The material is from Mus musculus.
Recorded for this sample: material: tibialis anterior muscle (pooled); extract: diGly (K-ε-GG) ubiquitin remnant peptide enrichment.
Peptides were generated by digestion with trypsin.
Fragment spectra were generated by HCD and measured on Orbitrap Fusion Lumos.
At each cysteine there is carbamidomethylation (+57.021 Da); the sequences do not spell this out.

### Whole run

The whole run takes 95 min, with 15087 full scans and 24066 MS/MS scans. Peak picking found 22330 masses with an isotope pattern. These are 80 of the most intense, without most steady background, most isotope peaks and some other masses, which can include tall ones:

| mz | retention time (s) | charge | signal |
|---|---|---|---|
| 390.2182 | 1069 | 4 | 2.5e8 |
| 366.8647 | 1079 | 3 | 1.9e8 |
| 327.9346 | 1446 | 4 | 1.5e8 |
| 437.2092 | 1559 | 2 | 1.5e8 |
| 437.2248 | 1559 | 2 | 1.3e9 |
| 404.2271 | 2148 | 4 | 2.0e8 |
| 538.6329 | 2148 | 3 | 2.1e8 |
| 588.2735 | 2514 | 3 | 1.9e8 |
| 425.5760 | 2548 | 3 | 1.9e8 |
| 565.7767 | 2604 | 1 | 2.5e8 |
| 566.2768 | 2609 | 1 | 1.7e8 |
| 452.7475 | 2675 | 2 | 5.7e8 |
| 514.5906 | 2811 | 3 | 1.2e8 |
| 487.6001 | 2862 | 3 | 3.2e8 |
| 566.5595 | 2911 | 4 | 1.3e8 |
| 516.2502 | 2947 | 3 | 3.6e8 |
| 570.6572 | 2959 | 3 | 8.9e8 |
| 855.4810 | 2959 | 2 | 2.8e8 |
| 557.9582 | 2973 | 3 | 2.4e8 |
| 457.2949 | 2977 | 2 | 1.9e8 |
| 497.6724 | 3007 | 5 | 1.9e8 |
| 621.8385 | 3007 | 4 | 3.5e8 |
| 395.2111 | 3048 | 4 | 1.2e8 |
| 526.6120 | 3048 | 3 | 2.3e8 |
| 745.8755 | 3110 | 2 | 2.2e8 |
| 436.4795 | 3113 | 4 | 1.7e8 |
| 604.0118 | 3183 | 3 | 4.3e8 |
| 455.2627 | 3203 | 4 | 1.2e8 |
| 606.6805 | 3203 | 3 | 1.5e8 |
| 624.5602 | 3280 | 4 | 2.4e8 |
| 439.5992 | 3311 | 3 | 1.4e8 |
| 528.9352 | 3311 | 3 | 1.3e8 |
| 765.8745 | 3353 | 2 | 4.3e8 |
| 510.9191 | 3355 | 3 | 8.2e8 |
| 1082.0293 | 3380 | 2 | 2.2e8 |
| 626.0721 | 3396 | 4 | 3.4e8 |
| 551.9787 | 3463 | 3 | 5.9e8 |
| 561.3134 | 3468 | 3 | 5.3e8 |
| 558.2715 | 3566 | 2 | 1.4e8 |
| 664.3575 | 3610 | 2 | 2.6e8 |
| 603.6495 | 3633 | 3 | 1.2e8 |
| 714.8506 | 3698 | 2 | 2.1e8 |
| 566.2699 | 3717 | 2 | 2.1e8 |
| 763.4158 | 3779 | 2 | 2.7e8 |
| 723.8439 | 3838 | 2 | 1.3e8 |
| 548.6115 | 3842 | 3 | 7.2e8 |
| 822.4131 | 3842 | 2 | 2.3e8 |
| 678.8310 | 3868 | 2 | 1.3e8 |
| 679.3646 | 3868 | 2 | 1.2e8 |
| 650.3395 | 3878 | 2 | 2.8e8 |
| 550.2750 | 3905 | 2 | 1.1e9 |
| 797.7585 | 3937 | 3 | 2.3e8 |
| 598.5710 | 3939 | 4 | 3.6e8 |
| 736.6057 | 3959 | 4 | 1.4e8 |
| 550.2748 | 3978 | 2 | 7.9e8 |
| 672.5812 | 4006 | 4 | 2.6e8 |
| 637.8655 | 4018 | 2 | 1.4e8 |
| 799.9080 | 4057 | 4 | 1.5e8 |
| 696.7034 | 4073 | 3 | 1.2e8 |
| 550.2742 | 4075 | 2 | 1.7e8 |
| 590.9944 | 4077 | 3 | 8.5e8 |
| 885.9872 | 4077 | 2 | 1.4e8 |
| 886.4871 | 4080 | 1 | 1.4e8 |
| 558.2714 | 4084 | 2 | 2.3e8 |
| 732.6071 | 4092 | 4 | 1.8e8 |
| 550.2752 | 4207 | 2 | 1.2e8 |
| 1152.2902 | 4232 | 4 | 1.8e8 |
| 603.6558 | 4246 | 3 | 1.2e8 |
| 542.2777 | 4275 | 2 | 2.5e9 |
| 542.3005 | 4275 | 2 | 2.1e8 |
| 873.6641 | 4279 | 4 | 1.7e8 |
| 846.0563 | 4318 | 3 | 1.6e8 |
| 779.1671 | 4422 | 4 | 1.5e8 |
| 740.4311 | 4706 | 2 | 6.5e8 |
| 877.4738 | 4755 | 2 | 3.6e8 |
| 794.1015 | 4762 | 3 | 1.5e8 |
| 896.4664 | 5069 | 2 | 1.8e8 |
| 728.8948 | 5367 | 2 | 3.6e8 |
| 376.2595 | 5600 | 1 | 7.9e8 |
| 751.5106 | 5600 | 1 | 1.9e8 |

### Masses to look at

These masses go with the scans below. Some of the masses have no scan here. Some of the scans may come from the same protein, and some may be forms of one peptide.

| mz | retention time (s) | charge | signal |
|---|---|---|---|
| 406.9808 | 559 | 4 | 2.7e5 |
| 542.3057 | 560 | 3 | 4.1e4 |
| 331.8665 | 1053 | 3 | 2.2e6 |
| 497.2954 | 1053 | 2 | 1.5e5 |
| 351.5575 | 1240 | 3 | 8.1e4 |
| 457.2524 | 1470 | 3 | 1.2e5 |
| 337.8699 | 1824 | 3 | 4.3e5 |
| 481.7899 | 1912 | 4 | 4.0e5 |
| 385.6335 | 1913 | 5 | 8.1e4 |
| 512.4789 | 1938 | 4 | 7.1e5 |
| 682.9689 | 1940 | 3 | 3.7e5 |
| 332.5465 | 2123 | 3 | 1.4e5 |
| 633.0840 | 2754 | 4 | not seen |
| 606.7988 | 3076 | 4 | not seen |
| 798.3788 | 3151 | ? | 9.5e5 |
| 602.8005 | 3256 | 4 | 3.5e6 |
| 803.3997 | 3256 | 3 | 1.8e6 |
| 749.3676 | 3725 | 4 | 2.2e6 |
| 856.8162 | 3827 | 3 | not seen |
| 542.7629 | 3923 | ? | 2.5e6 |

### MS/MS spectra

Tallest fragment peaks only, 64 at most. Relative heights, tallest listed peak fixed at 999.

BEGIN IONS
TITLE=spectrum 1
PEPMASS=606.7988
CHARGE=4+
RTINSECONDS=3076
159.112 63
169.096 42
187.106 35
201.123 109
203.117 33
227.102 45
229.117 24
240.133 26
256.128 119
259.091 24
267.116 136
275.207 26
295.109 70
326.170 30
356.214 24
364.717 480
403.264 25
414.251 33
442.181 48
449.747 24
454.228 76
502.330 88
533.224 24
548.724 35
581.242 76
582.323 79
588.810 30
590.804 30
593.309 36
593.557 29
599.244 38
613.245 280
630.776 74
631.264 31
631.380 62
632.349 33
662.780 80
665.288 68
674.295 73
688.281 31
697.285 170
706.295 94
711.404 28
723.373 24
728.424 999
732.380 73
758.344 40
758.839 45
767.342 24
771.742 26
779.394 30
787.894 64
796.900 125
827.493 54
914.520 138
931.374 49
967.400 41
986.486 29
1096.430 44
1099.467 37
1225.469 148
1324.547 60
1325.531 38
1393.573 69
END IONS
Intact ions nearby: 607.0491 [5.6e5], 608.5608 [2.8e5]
Plausible peptides:
1. M[Oxidation]FFASHTEEEVSVSVPEVQKK [99%]
Fragment ions: 159.112 -> internal VS-28 | 169.096 -> internal VS-18 | 187.106 -> internal VS | 201.123 -> internal EV-28 | 227.102 -> internal PE | 229.117 -> internal EV | 259.091 -> internal EE | 267.116 -> a2 | 275.207 -> y2 | 295.109 -> b2 | 326.170 -> internal VPE | 364.717 -> y6^2+ | 403.264 -> y3 | 414.251 -> y7^2+ | 442.181 -> b3 | 454.228 -> internal PEVQ | 502.330 -> y4 | 548.724 -> b9^2+ | 582.323 -> internal PEVQK | 613.245 -> b10^2+ | 631.380 -> y5 | 662.780 -> b11^2+ | 697.285 -> b12-18^2+ | 706.295 -> b12^2+ | 711.404 -> y6-17 | 728.424 -> y6 | 827.493 -> y7 | 914.520 -> y8 | 967.400 -> b8 | 1096.430 -> b9 | 1225.469 -> b10 | 1324.547 -> b11 | 1393.573 -> b12-18

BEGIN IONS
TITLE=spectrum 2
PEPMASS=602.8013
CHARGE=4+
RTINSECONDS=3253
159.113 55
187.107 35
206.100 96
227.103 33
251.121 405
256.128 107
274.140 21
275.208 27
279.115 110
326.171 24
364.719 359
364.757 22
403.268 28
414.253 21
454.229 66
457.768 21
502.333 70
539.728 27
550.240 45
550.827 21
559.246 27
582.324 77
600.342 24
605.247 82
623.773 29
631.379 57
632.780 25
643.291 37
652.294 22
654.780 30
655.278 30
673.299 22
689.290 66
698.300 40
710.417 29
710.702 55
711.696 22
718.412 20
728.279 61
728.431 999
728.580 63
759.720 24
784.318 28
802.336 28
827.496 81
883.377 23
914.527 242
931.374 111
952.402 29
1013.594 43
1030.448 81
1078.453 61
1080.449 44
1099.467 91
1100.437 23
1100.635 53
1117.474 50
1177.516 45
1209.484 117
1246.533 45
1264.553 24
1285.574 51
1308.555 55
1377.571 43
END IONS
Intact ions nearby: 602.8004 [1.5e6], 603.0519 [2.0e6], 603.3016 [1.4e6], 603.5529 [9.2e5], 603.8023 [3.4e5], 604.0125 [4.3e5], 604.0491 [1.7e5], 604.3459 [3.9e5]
Relative to scan 1, this peptide measures about 15.99 Da lighter. Shared peaks include that scan's y3, y4, y5, y6, y6^2+, y7, y7^2+ and y8. Shifted by that mass, divided by the ion's charge: scan 1's b2 to 279.115, b9 to 1080.449, b10 to 1209.484, b10^2+ to 605.247, b11 to 1308.555.
Plausible peptides:
1. MFFASHTEEEVSVSVPEVQKK [99%]
Fragment ions: 159.113 -> internal VS-28 | 187.107 -> internal VS | 227.103 -> internal PE | 251.121 -> a2 | 256.128 -> internal SVS-18 | 274.140 -> internal SVS | 275.208 -> y2 | 279.115 -> b2 | 326.171 -> internal VPE | 364.719 -> y6^2+ | 403.268 -> y3 | 414.253 -> y7^2+ | 454.229 -> internal PEVQ | 457.768 -> y8^2+ | 502.333 -> y4 | 550.827 -> y10^2+ | 582.324 -> internal PEVQK | 600.342 -> y11^2+ | 605.247 -> b10^2+ | 631.379 -> y5 | 654.780 -> b11^2+ | 655.278 -> b11^2+ isotope | 689.290 -> b12-18^2+ | 698.300 -> b12^2+ | 710.417 -> y6-18 | 710.702 -> y19^3+ | 728.431 -> y6 | 759.720 -> y20^3+ | 827.496 -> y7 | 914.527 -> y8 | 1013.594 -> y9 | 1080.449 -> b9 | 1100.635 -> y10 | 1209.484 -> b10 | 1308.555 -> b11 | 1377.571 -> b12-18

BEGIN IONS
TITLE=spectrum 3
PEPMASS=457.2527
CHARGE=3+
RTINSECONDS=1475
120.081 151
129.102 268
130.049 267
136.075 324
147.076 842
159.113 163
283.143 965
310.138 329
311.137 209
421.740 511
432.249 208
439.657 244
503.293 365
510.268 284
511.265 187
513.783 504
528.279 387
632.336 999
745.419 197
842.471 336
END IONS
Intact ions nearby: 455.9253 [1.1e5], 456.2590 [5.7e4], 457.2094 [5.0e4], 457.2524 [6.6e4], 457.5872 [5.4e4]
Plausible peptides:
1. K[GG]TPSPIEAERK [99%]
Fragment ions: 129.102 -> y1-18 | 421.740 -> y7^2+ | 503.293 -> y4 | 510.268 -> b4-18 | 513.783 -> y9^2+ | 528.279 -> b4 | 632.336 -> y5 | 745.419 -> y6 | 842.471 -> y7

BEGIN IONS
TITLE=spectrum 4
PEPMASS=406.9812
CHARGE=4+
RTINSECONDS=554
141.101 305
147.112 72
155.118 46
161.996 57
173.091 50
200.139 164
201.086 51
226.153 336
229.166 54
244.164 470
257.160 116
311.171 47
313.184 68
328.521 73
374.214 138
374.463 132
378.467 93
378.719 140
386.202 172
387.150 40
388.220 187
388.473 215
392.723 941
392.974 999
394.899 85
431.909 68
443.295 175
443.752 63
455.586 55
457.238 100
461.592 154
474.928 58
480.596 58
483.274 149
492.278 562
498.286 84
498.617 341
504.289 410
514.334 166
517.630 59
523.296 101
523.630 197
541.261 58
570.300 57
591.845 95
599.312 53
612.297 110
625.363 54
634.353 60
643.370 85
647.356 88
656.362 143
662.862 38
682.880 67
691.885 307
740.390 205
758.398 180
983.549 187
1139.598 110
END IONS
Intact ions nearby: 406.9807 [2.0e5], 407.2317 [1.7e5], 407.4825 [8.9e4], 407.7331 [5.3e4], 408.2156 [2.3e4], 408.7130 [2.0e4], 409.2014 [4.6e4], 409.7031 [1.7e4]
Plausible peptides:
1. K[GG]AEAKPKDEAAKPK [95%]
Fragment ions: 147.112 -> y1 | 226.153 -> y2-18 | 244.164 -> y2 | 313.184 -> y6-18^2+ | 328.521 -> y9^3+ | 387.150 -> internal DEAA | 394.899 -> y11^3+ | 443.295 -> y4 | 443.752 -> y8^2+ | 461.592 -> y13^3+ | 483.274 -> y9-18^2+ | 492.278 -> y9^2+ | 514.334 -> y5 | 541.261 -> internal PKDEA | 591.845 -> y11^2+ | 612.297 -> internal PKDEAA | 625.363 -> y6-18 | 643.370 -> y6 | 647.356 -> y12-18^2+ | 656.362 -> y12^2+ | 682.880 -> y13-18^2+ | 691.885 -> y13^2+ | 740.390 -> y7-18 | 758.398 -> y7 | 983.549 -> y9

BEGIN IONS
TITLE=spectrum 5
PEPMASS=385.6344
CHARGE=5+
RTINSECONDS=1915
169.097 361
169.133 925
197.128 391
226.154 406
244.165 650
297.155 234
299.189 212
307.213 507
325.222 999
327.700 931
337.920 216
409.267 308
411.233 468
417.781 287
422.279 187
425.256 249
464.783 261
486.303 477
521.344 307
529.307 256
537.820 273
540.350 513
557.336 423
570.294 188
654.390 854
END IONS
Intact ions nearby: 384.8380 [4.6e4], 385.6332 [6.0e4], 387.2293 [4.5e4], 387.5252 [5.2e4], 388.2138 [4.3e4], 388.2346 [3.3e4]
Plausible peptides:
1. KPVPVKPAQEPVPAK[GG]PK [99%]
Fragment ions: 169.097 -> internal PA | 169.133 -> internal PV-28 | 197.128 -> internal PV | 226.154 -> b2 | 244.165 -> y2 | 297.155 -> internal PAQ | 307.213 -> b3-18 | 325.222 -> b3 | 327.700 -> y5^2+ | 409.267 -> b8^2+ | 411.233 -> internal PAK[GG] | 422.279 -> b4 | 464.783 -> b9-17^2+ | 486.303 -> y3 | 521.344 -> b5 | 529.307 -> b10-17^2+ | 537.820 -> b10^2+ | 557.336 -> y4 | 654.390 -> y5

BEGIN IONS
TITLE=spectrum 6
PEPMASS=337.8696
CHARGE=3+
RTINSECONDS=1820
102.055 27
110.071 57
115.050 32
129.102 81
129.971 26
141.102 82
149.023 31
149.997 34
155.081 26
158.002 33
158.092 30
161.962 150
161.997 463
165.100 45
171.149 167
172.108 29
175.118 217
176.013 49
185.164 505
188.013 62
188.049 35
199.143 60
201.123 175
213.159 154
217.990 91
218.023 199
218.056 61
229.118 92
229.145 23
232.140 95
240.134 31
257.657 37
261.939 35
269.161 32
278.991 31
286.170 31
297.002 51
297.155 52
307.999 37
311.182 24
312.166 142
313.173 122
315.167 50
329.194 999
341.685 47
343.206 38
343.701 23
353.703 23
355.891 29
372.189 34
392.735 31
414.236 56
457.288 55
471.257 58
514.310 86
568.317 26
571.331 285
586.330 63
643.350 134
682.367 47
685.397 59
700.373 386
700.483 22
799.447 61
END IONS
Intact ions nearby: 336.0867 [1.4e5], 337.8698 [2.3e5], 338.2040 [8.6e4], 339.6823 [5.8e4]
Plausible peptides:
1. IVVEK[GG]PGR [99%]
Fragment ions: 102.055 -> imm(E) | 155.081 -> internal PG | 158.092 -> y1-17 | 165.100 -> y3^2+ | 171.149 -> internal VV-28 | 175.118 -> y1 | 185.164 -> a2 | 199.143 -> internal VV | 201.123 -> internal VE-28 | 213.159 -> b2 | 229.118 -> internal VE | 232.140 -> y2 | 286.170 -> y4^2+ | 311.182 -> y3-18 | 312.166 -> y3-17 | 329.194 -> y3 | 341.685 -> y5-18^2+ | 372.189 -> internal EK[GG] | 471.257 -> internal VEK[GG] | 571.331 -> y4 | 682.367 -> y5-18 | 700.373 -> y5 | 799.447 -> y6

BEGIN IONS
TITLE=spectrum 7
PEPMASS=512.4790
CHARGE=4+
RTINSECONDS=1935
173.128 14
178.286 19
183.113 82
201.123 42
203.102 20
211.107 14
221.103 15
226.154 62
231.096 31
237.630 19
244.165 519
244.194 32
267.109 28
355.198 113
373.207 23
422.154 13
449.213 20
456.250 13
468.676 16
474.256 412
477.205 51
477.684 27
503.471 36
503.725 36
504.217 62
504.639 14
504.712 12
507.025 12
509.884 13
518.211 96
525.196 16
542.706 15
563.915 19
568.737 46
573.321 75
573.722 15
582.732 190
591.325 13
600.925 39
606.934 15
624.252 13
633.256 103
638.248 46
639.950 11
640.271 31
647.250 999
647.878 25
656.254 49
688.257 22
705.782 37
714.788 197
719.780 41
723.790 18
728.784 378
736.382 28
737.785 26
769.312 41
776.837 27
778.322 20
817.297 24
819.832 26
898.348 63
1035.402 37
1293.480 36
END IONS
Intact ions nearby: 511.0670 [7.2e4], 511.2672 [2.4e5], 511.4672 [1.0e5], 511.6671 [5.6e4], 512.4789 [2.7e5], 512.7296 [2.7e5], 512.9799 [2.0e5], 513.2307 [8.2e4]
Plausible peptides:
1. EVEHYEEHEEYVTEPK [99%]
Fragment ions: 201.123 -> a2 | 203.102 -> internal TE-28 | 211.107 -> b2-18 | 226.154 -> y2-18 | 231.096 -> internal TE | 237.630 -> y4^2+ | 244.165 -> y2 | 267.109 -> internal EH | 355.198 -> y3-18 | 373.207 -> y3 | 422.154 -> internal YEE | 456.250 -> y4-18 | 474.256 -> y4 | 477.205 -> b4-18 | 518.211 -> b8-18^2+ | 563.915 -> y13^3+ | 573.321 -> y5 | 582.732 -> b9-18^2+ | 606.934 -> y14^3+ | 639.950 -> y15^3+ | 640.271 -> b5-18 | 647.250 -> b10-18^2+ | 656.254 -> b10^2+ | 728.784 -> b11-18^2+ | 736.382 -> y6 | 737.785 -> b11^2+ | 769.312 -> b6-18 | 776.837 -> y12^2+ | 778.322 -> b12-18^2+ | 898.348 -> b7-18 | 1035.402 -> b8-18 | 1293.480 -> b10-18

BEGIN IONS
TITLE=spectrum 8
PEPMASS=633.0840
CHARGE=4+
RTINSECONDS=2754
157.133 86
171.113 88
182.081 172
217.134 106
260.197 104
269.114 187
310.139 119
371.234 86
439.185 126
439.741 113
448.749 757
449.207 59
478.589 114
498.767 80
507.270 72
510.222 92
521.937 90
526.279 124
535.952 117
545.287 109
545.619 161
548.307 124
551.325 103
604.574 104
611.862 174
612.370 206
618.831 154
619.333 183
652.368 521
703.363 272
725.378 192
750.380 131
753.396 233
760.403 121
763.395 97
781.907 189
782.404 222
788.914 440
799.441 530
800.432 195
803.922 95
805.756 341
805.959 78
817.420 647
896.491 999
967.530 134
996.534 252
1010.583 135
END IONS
Plausible peptides:
1. K[GG]LRPGSGGEKPPDEAPFTYQLK [80%]
2. KLRPGSGGEK[GG]PPDEAPFTYQLK [5%]
The fragments leave the site open.
Fragment ions (first sequence): 260.197 -> y2 | 310.139 -> internal PPD | 371.234 -> y3-17 | 439.185 -> internal PPDE | 439.741 -> y7-18^2+ | 448.749 -> y7^2+ | 478.589 -> b13^3+ | 498.767 -> b9^2+ | 510.222 -> internal PPDEA | 545.287 -> b15^3+ | 545.619 -> b15^3+ isotope | 551.325 -> y4 | 652.368 -> y5 | 703.363 -> y12^2+ | 725.378 -> y20^3+ | 750.380 -> internal PFTYQL | 781.907 -> b14^2+ | 782.404 -> y6-17 | 799.441 -> y6 | 817.420 -> b15^2+ | 896.491 -> y7 | 967.530 -> y8 | 996.534 -> b9

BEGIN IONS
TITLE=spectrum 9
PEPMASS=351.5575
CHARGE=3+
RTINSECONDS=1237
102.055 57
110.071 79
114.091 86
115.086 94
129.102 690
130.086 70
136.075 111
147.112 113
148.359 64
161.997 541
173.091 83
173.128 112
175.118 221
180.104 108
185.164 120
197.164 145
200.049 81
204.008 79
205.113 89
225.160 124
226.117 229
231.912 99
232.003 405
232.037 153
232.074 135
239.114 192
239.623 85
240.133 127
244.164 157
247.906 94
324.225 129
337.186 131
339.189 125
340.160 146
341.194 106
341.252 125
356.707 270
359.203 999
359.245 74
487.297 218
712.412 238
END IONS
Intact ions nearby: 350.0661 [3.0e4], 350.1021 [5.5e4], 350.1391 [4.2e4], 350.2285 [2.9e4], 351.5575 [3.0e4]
Plausible peptides:
1. KIVPQKPSR [99%]
Fragment ions: 175.118 -> y1 | 180.104 -> y3^2+ | 225.160 -> b2-17 | 324.225 -> b3-17 | 341.194 -> y3-18 | 341.252 -> b3 | 356.707 -> y6^2+ | 359.203 -> y3 | 487.297 -> y4 | 712.412 -> y6

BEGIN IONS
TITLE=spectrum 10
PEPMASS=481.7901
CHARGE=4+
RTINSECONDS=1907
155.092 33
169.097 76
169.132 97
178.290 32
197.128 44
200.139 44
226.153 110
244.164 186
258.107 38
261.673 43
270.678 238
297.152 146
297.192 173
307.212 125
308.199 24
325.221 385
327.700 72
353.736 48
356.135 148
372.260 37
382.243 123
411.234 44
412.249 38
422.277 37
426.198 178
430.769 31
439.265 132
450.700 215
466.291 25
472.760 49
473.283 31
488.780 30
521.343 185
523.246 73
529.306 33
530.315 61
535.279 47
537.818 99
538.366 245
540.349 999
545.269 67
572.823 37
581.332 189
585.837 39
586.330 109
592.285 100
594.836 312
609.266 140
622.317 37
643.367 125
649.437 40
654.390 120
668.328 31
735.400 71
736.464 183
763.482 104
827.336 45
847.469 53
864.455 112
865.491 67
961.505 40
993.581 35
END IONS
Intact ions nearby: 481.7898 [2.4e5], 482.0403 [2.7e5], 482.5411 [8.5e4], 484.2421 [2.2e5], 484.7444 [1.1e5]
Same neutral mass as scan 5, in a different charge state and at about the same time. A modification may sit on another residue here, which would move the fragments between the two sites. Recurring here: scan 5's b2, b3, b4, b5 and y2.
Plausible peptides:
1. KPVPVK[GG]PAQEPVPAKPK [98%]
Fragment ions: 169.097 -> internal PA | 169.132 -> internal PV-28 | 197.128 -> internal PV | 200.139 -> internal AK | 226.153 -> b2 | 244.164 -> y2 | 258.107 -> internal QE | 270.678 -> y5^2+ | 297.152 -> internal PAQ | 297.192 -> internal PAK | 307.212 -> b3-18 | 308.199 -> b3-17 | 325.221 -> b3 | 372.260 -> y3 | 382.243 -> b6^2+ | 411.234 -> internal K[GG]PA | 422.277 -> b4 | 426.198 -> internal PAQE | 430.769 -> b7^2+ | 439.265 -> internal PVK[GG] | 466.291 -> b8^2+ | 488.780 -> y9-17^2+ | 521.343 -> b5 | 523.246 -> internal PAQEP | 530.315 -> b9^2+ | 540.349 -> y5 | 572.823 -> y11-17^2+ | 581.332 -> y11^2+ | 585.837 -> b10-18^2+ | 586.330 -> b10-17^2+ | 594.836 -> b10^2+ | 622.317 -> internal PAQEPV | 643.367 -> b11^2+ | 736.464 -> y7 | 763.482 -> b6 | 993.581 -> y9

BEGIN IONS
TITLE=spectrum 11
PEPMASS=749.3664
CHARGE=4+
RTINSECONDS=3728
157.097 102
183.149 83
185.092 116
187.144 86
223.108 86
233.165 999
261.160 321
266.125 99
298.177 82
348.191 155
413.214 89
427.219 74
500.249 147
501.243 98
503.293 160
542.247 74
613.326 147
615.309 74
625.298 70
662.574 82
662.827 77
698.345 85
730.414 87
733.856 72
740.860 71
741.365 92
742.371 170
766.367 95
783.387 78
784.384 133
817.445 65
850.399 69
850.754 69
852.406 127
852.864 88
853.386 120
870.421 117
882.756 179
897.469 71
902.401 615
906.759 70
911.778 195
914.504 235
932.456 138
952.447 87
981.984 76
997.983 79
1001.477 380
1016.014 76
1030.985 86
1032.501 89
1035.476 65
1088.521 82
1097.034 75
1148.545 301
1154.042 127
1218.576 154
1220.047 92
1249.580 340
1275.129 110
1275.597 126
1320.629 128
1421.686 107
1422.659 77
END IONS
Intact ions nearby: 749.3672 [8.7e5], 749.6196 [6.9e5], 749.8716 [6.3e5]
Plausible peptides:
1. FISPLEDQTVKEGQTATFVCELSHEK picked at isotope +1 [80%]
2. FISPLEDQ[Deamidated]TVKEGQTATFVCELSHEK [5%]
The extra dalton could be deamidation or an isotope peak.
Fragment ions (first sequence): 157.097 -> internal SP-28 | 185.092 -> internal SP | 233.165 -> a2 | 261.160 -> b2 | 298.177 -> internal ISP | 348.191 -> b3 | 413.214 -> y3 | 427.219 -> internal SPLE | 500.249 -> y4 | 501.243 -> y8^2+ | 613.326 -> y5 | 625.298 -> y10^2+ | 742.371 -> y6 | 766.367 -> y13-18^2+ | 784.384 -> b7-18 | 850.399 -> y22^3+ | 882.756 -> y23^3+ | 902.401 -> y7 | 906.759 -> b24^3+ | 911.778 -> y24^3+ | 932.456 -> y16^2+ | 981.984 -> y17^2+ | 1001.477 -> y8 | 1032.501 -> y18^2+ | 1148.545 -> y9 | 1154.042 -> y20^2+ | 1218.576 -> y21^2+ | 1249.580 -> y10 | 1275.129 -> y22^2+ | 1320.629 -> y11 | 1421.686 -> y12

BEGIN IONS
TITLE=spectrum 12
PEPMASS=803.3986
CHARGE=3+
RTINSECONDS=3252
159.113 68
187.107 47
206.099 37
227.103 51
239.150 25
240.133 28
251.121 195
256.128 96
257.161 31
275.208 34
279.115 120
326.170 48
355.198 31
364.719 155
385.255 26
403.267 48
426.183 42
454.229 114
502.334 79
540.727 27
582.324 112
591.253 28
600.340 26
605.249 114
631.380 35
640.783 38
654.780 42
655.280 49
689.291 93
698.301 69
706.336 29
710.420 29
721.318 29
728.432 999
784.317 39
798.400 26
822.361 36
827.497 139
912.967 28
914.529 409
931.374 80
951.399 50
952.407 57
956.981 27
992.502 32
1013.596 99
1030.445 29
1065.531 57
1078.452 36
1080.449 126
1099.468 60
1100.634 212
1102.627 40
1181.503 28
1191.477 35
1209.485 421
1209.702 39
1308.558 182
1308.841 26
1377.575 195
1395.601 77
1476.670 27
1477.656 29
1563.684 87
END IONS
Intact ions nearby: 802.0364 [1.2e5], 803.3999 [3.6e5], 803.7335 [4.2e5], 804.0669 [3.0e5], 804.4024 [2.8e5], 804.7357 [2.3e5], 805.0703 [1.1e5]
Same neutral mass as scan 2, in a different charge state and at about the same time. Shared peaks include scan 2's y4, y5, y6, y6^2+, y7, y8, y9 and y10.
Plausible peptides:
1. MFFASHTEEEVSVSVPEVQKK [99%]
Fragment ions: 159.113 -> internal VS-28 | 187.107 -> internal VS | 227.103 -> internal PE | 251.121 -> a2 | 257.161 -> internal QK | 275.208 -> y2 | 279.115 -> b2 | 326.170 -> internal VPE | 364.719 -> y6^2+ | 385.255 -> y3-18 | 403.267 -> y3 | 426.183 -> b3 | 454.229 -> internal PEVQ | 502.334 -> y4 | 540.727 -> b9^2+ | 582.324 -> internal PEVQK | 605.249 -> b10^2+ | 631.380 -> y5 | 654.780 -> b11^2+ | 655.280 -> b11^2+ isotope | 689.291 -> b12-18^2+ | 698.301 -> b12^2+ | 710.420 -> y6-18 | 721.318 -> b6 | 728.432 -> y6 | 822.361 -> b7 | 827.497 -> y7 | 912.967 -> y16^2+ | 914.529 -> y8 | 951.399 -> b8 | 952.407 -> b8 isotope | 1013.596 -> y9 | 1065.531 -> y19^2+ | 1080.449 -> b9 | 1100.634 -> y10 | 1191.477 -> b10-18 | 1209.485 -> b10 | 1308.558 -> b11 | 1377.575 -> b12-18 | 1395.601 -> b12 | 1476.670 -> b13-18 | 1563.684 -> b14-18

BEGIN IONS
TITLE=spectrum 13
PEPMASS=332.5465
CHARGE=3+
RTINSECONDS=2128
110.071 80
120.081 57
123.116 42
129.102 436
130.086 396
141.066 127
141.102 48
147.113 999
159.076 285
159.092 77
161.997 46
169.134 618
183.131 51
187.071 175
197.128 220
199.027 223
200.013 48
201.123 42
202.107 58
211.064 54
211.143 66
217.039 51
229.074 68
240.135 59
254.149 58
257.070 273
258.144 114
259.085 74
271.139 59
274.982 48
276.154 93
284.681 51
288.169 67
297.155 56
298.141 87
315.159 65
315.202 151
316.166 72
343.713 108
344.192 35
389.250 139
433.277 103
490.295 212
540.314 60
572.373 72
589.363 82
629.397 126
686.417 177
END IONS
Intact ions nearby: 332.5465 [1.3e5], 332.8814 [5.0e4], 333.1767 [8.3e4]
Plausible peptides:
1. IPVPVTK[GG]K [99%]
Fragment ions: 129.102 -> y1-18 | 130.086 -> y1-17 | 147.113 -> y1 | 211.143 -> b2 | 343.713 -> y5^2+ | 389.250 -> y2 | 490.295 -> y3 | 540.314 -> internal PVTK[GG] | 589.363 -> y4 | 686.417 -> y5

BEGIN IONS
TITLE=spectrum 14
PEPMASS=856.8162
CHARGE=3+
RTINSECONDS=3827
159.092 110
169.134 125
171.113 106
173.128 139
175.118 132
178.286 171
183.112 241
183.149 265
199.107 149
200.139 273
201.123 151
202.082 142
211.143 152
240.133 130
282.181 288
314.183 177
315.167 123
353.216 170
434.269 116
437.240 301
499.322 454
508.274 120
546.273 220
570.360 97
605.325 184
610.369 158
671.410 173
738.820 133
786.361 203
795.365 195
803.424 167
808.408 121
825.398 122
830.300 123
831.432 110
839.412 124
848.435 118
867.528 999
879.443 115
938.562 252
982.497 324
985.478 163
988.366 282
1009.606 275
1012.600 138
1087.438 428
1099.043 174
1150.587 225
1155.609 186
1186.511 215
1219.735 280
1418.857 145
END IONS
Plausible peptides:
1. TMK[GG]APPIEPAPTPIAAPVTAPVVGK picked at isotope +1 [90%]
Fragment ions: 240.133 -> internal AAP | 282.181 -> internal PIA | 353.216 -> internal PIAA | 434.269 -> y9^2+ | 437.240 -> internal PPIE | 499.322 -> y5 | 508.274 -> internal PIEPA | 546.273 -> b4 | 570.360 -> y6 | 605.325 -> internal PPIEPA | 610.369 -> y13^2+ | 671.410 -> y7 | 867.528 -> y9 | 938.562 -> y10 | 982.497 -> b8 | 1009.606 -> y11 | 1150.587 -> b10 | 1219.735 -> y13

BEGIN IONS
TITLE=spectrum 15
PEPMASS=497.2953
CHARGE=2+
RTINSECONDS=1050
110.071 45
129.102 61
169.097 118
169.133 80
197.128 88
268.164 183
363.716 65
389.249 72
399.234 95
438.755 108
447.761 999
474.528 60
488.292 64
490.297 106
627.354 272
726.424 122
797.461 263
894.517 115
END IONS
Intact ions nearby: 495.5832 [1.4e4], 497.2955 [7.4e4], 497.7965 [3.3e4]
Plausible peptides:
1. VPAVHTK[GG]K [95%]
Fragment ions: 110.071 -> imm(H) | 129.102 -> y1-18 | 169.097 -> internal PA | 169.133 -> a2 | 197.128 -> b2 | 268.164 -> b3 | 363.716 -> y5^2+ | 389.249 -> y2 | 399.234 -> y6^2+ | 438.755 -> y7-18^2+ | 447.761 -> y7^2+ | 488.292 -> precursor-18^2+ | 490.297 -> y3 | 627.354 -> y4 | 726.424 -> y5 | 797.461 -> y6 | 894.517 -> y7

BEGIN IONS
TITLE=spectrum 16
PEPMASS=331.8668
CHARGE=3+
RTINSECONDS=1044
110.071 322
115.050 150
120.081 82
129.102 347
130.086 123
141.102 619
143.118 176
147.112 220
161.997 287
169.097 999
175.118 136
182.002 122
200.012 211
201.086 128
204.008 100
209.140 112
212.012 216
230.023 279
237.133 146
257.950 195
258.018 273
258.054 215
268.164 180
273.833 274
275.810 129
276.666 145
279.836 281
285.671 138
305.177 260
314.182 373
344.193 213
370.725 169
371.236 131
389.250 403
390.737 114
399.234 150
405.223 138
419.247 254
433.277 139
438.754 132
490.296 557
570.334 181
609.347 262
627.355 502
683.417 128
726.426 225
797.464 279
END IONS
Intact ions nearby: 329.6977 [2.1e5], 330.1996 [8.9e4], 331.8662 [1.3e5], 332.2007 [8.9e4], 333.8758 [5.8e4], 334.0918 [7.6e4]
The same neutral mass as scan 15, at another charge and at about the same time. Recurring here: scan 15's b3, y2, y3, y4, y5, y6 and y6^2+.
Plausible peptides:
1. VPAVHTK[GG]K [99%]
Fragment ions: 110.071 -> imm(H) | 129.102 -> y1-18 | 130.086 -> y1-17 | 147.112 -> y1 | 268.164 -> b3 | 305.177 -> y4-18^2+ | 314.182 -> y4^2+ | 389.250 -> y2 | 399.234 -> y6^2+ | 405.223 -> internal PAVH | 438.754 -> y7-18^2+ | 490.296 -> y3 | 609.347 -> y4-18 | 627.355 -> y4 | 726.426 -> y5 | 797.464 -> y6

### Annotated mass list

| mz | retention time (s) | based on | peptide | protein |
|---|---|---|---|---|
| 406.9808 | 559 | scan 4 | K[GG]AEAKPKDEAAKPK | Ttn |
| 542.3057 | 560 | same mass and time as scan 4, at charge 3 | K[GG]AEAKPKDEAAKPK | Ttn |
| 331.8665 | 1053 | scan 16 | VPAVHTK[GG]K | Ttn |
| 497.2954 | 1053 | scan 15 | VPAVHTK[GG]K | Ttn |
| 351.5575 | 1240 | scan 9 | KIVPQKPSR | Ttn |
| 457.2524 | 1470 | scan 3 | K[GG]TPSPIEAERK | Ttn |
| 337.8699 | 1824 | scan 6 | IVVEK[GG]PGR | Ttn |
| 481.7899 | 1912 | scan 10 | KPVPVK[GG]PAQEPVPAKPK | Ttn |
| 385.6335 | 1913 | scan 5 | KPVPVKPAQEPVPAK[GG]PK | Ttn |
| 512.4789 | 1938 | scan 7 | EVEHYEEHEEYVTEPK | Ttn |
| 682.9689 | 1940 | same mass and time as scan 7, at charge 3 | EVEHYEEHEEYVTEPK | Ttn |
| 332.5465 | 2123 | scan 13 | IPVPVTK[GG]K | Ttn |
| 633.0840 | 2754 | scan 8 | K[GG]LRPGSGGEKPPDEAPFTYQLK (site uncertain) | Ttn |
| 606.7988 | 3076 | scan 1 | M[Oxidation]FFASHTEEEVSVSVPEVQKK | Ttn |
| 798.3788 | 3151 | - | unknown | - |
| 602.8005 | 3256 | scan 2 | MFFASHTEEEVSVSVPEVQKK | Ttn |
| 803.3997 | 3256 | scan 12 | MFFASHTEEEVSVSVPEVQKK | Ttn |
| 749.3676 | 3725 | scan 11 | FISPLEDQTVKEGQTATFVCELSHEK picked at isotope +1 (uncertain) | Ttn |
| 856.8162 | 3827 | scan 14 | TMK[GG]APPIEPAPTPIAAPVTAPVVGK picked at isotope +1 | Ttn |
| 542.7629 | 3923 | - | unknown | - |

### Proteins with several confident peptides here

- Scans 1, 2, 3, 4, 5, 6, 7, 8, 9, 10, 11, 12, 13, 14, 15 and 16: 12 peptides of Titin (Ttn, A2ASS6). These scans cover residues 10098-10106, 10118-10125, 10133-10153, 10244-10251, 10649-10681, 12821-12859, 12868-12900, 13039-13046 and 13365-13390 of its 35213 residues.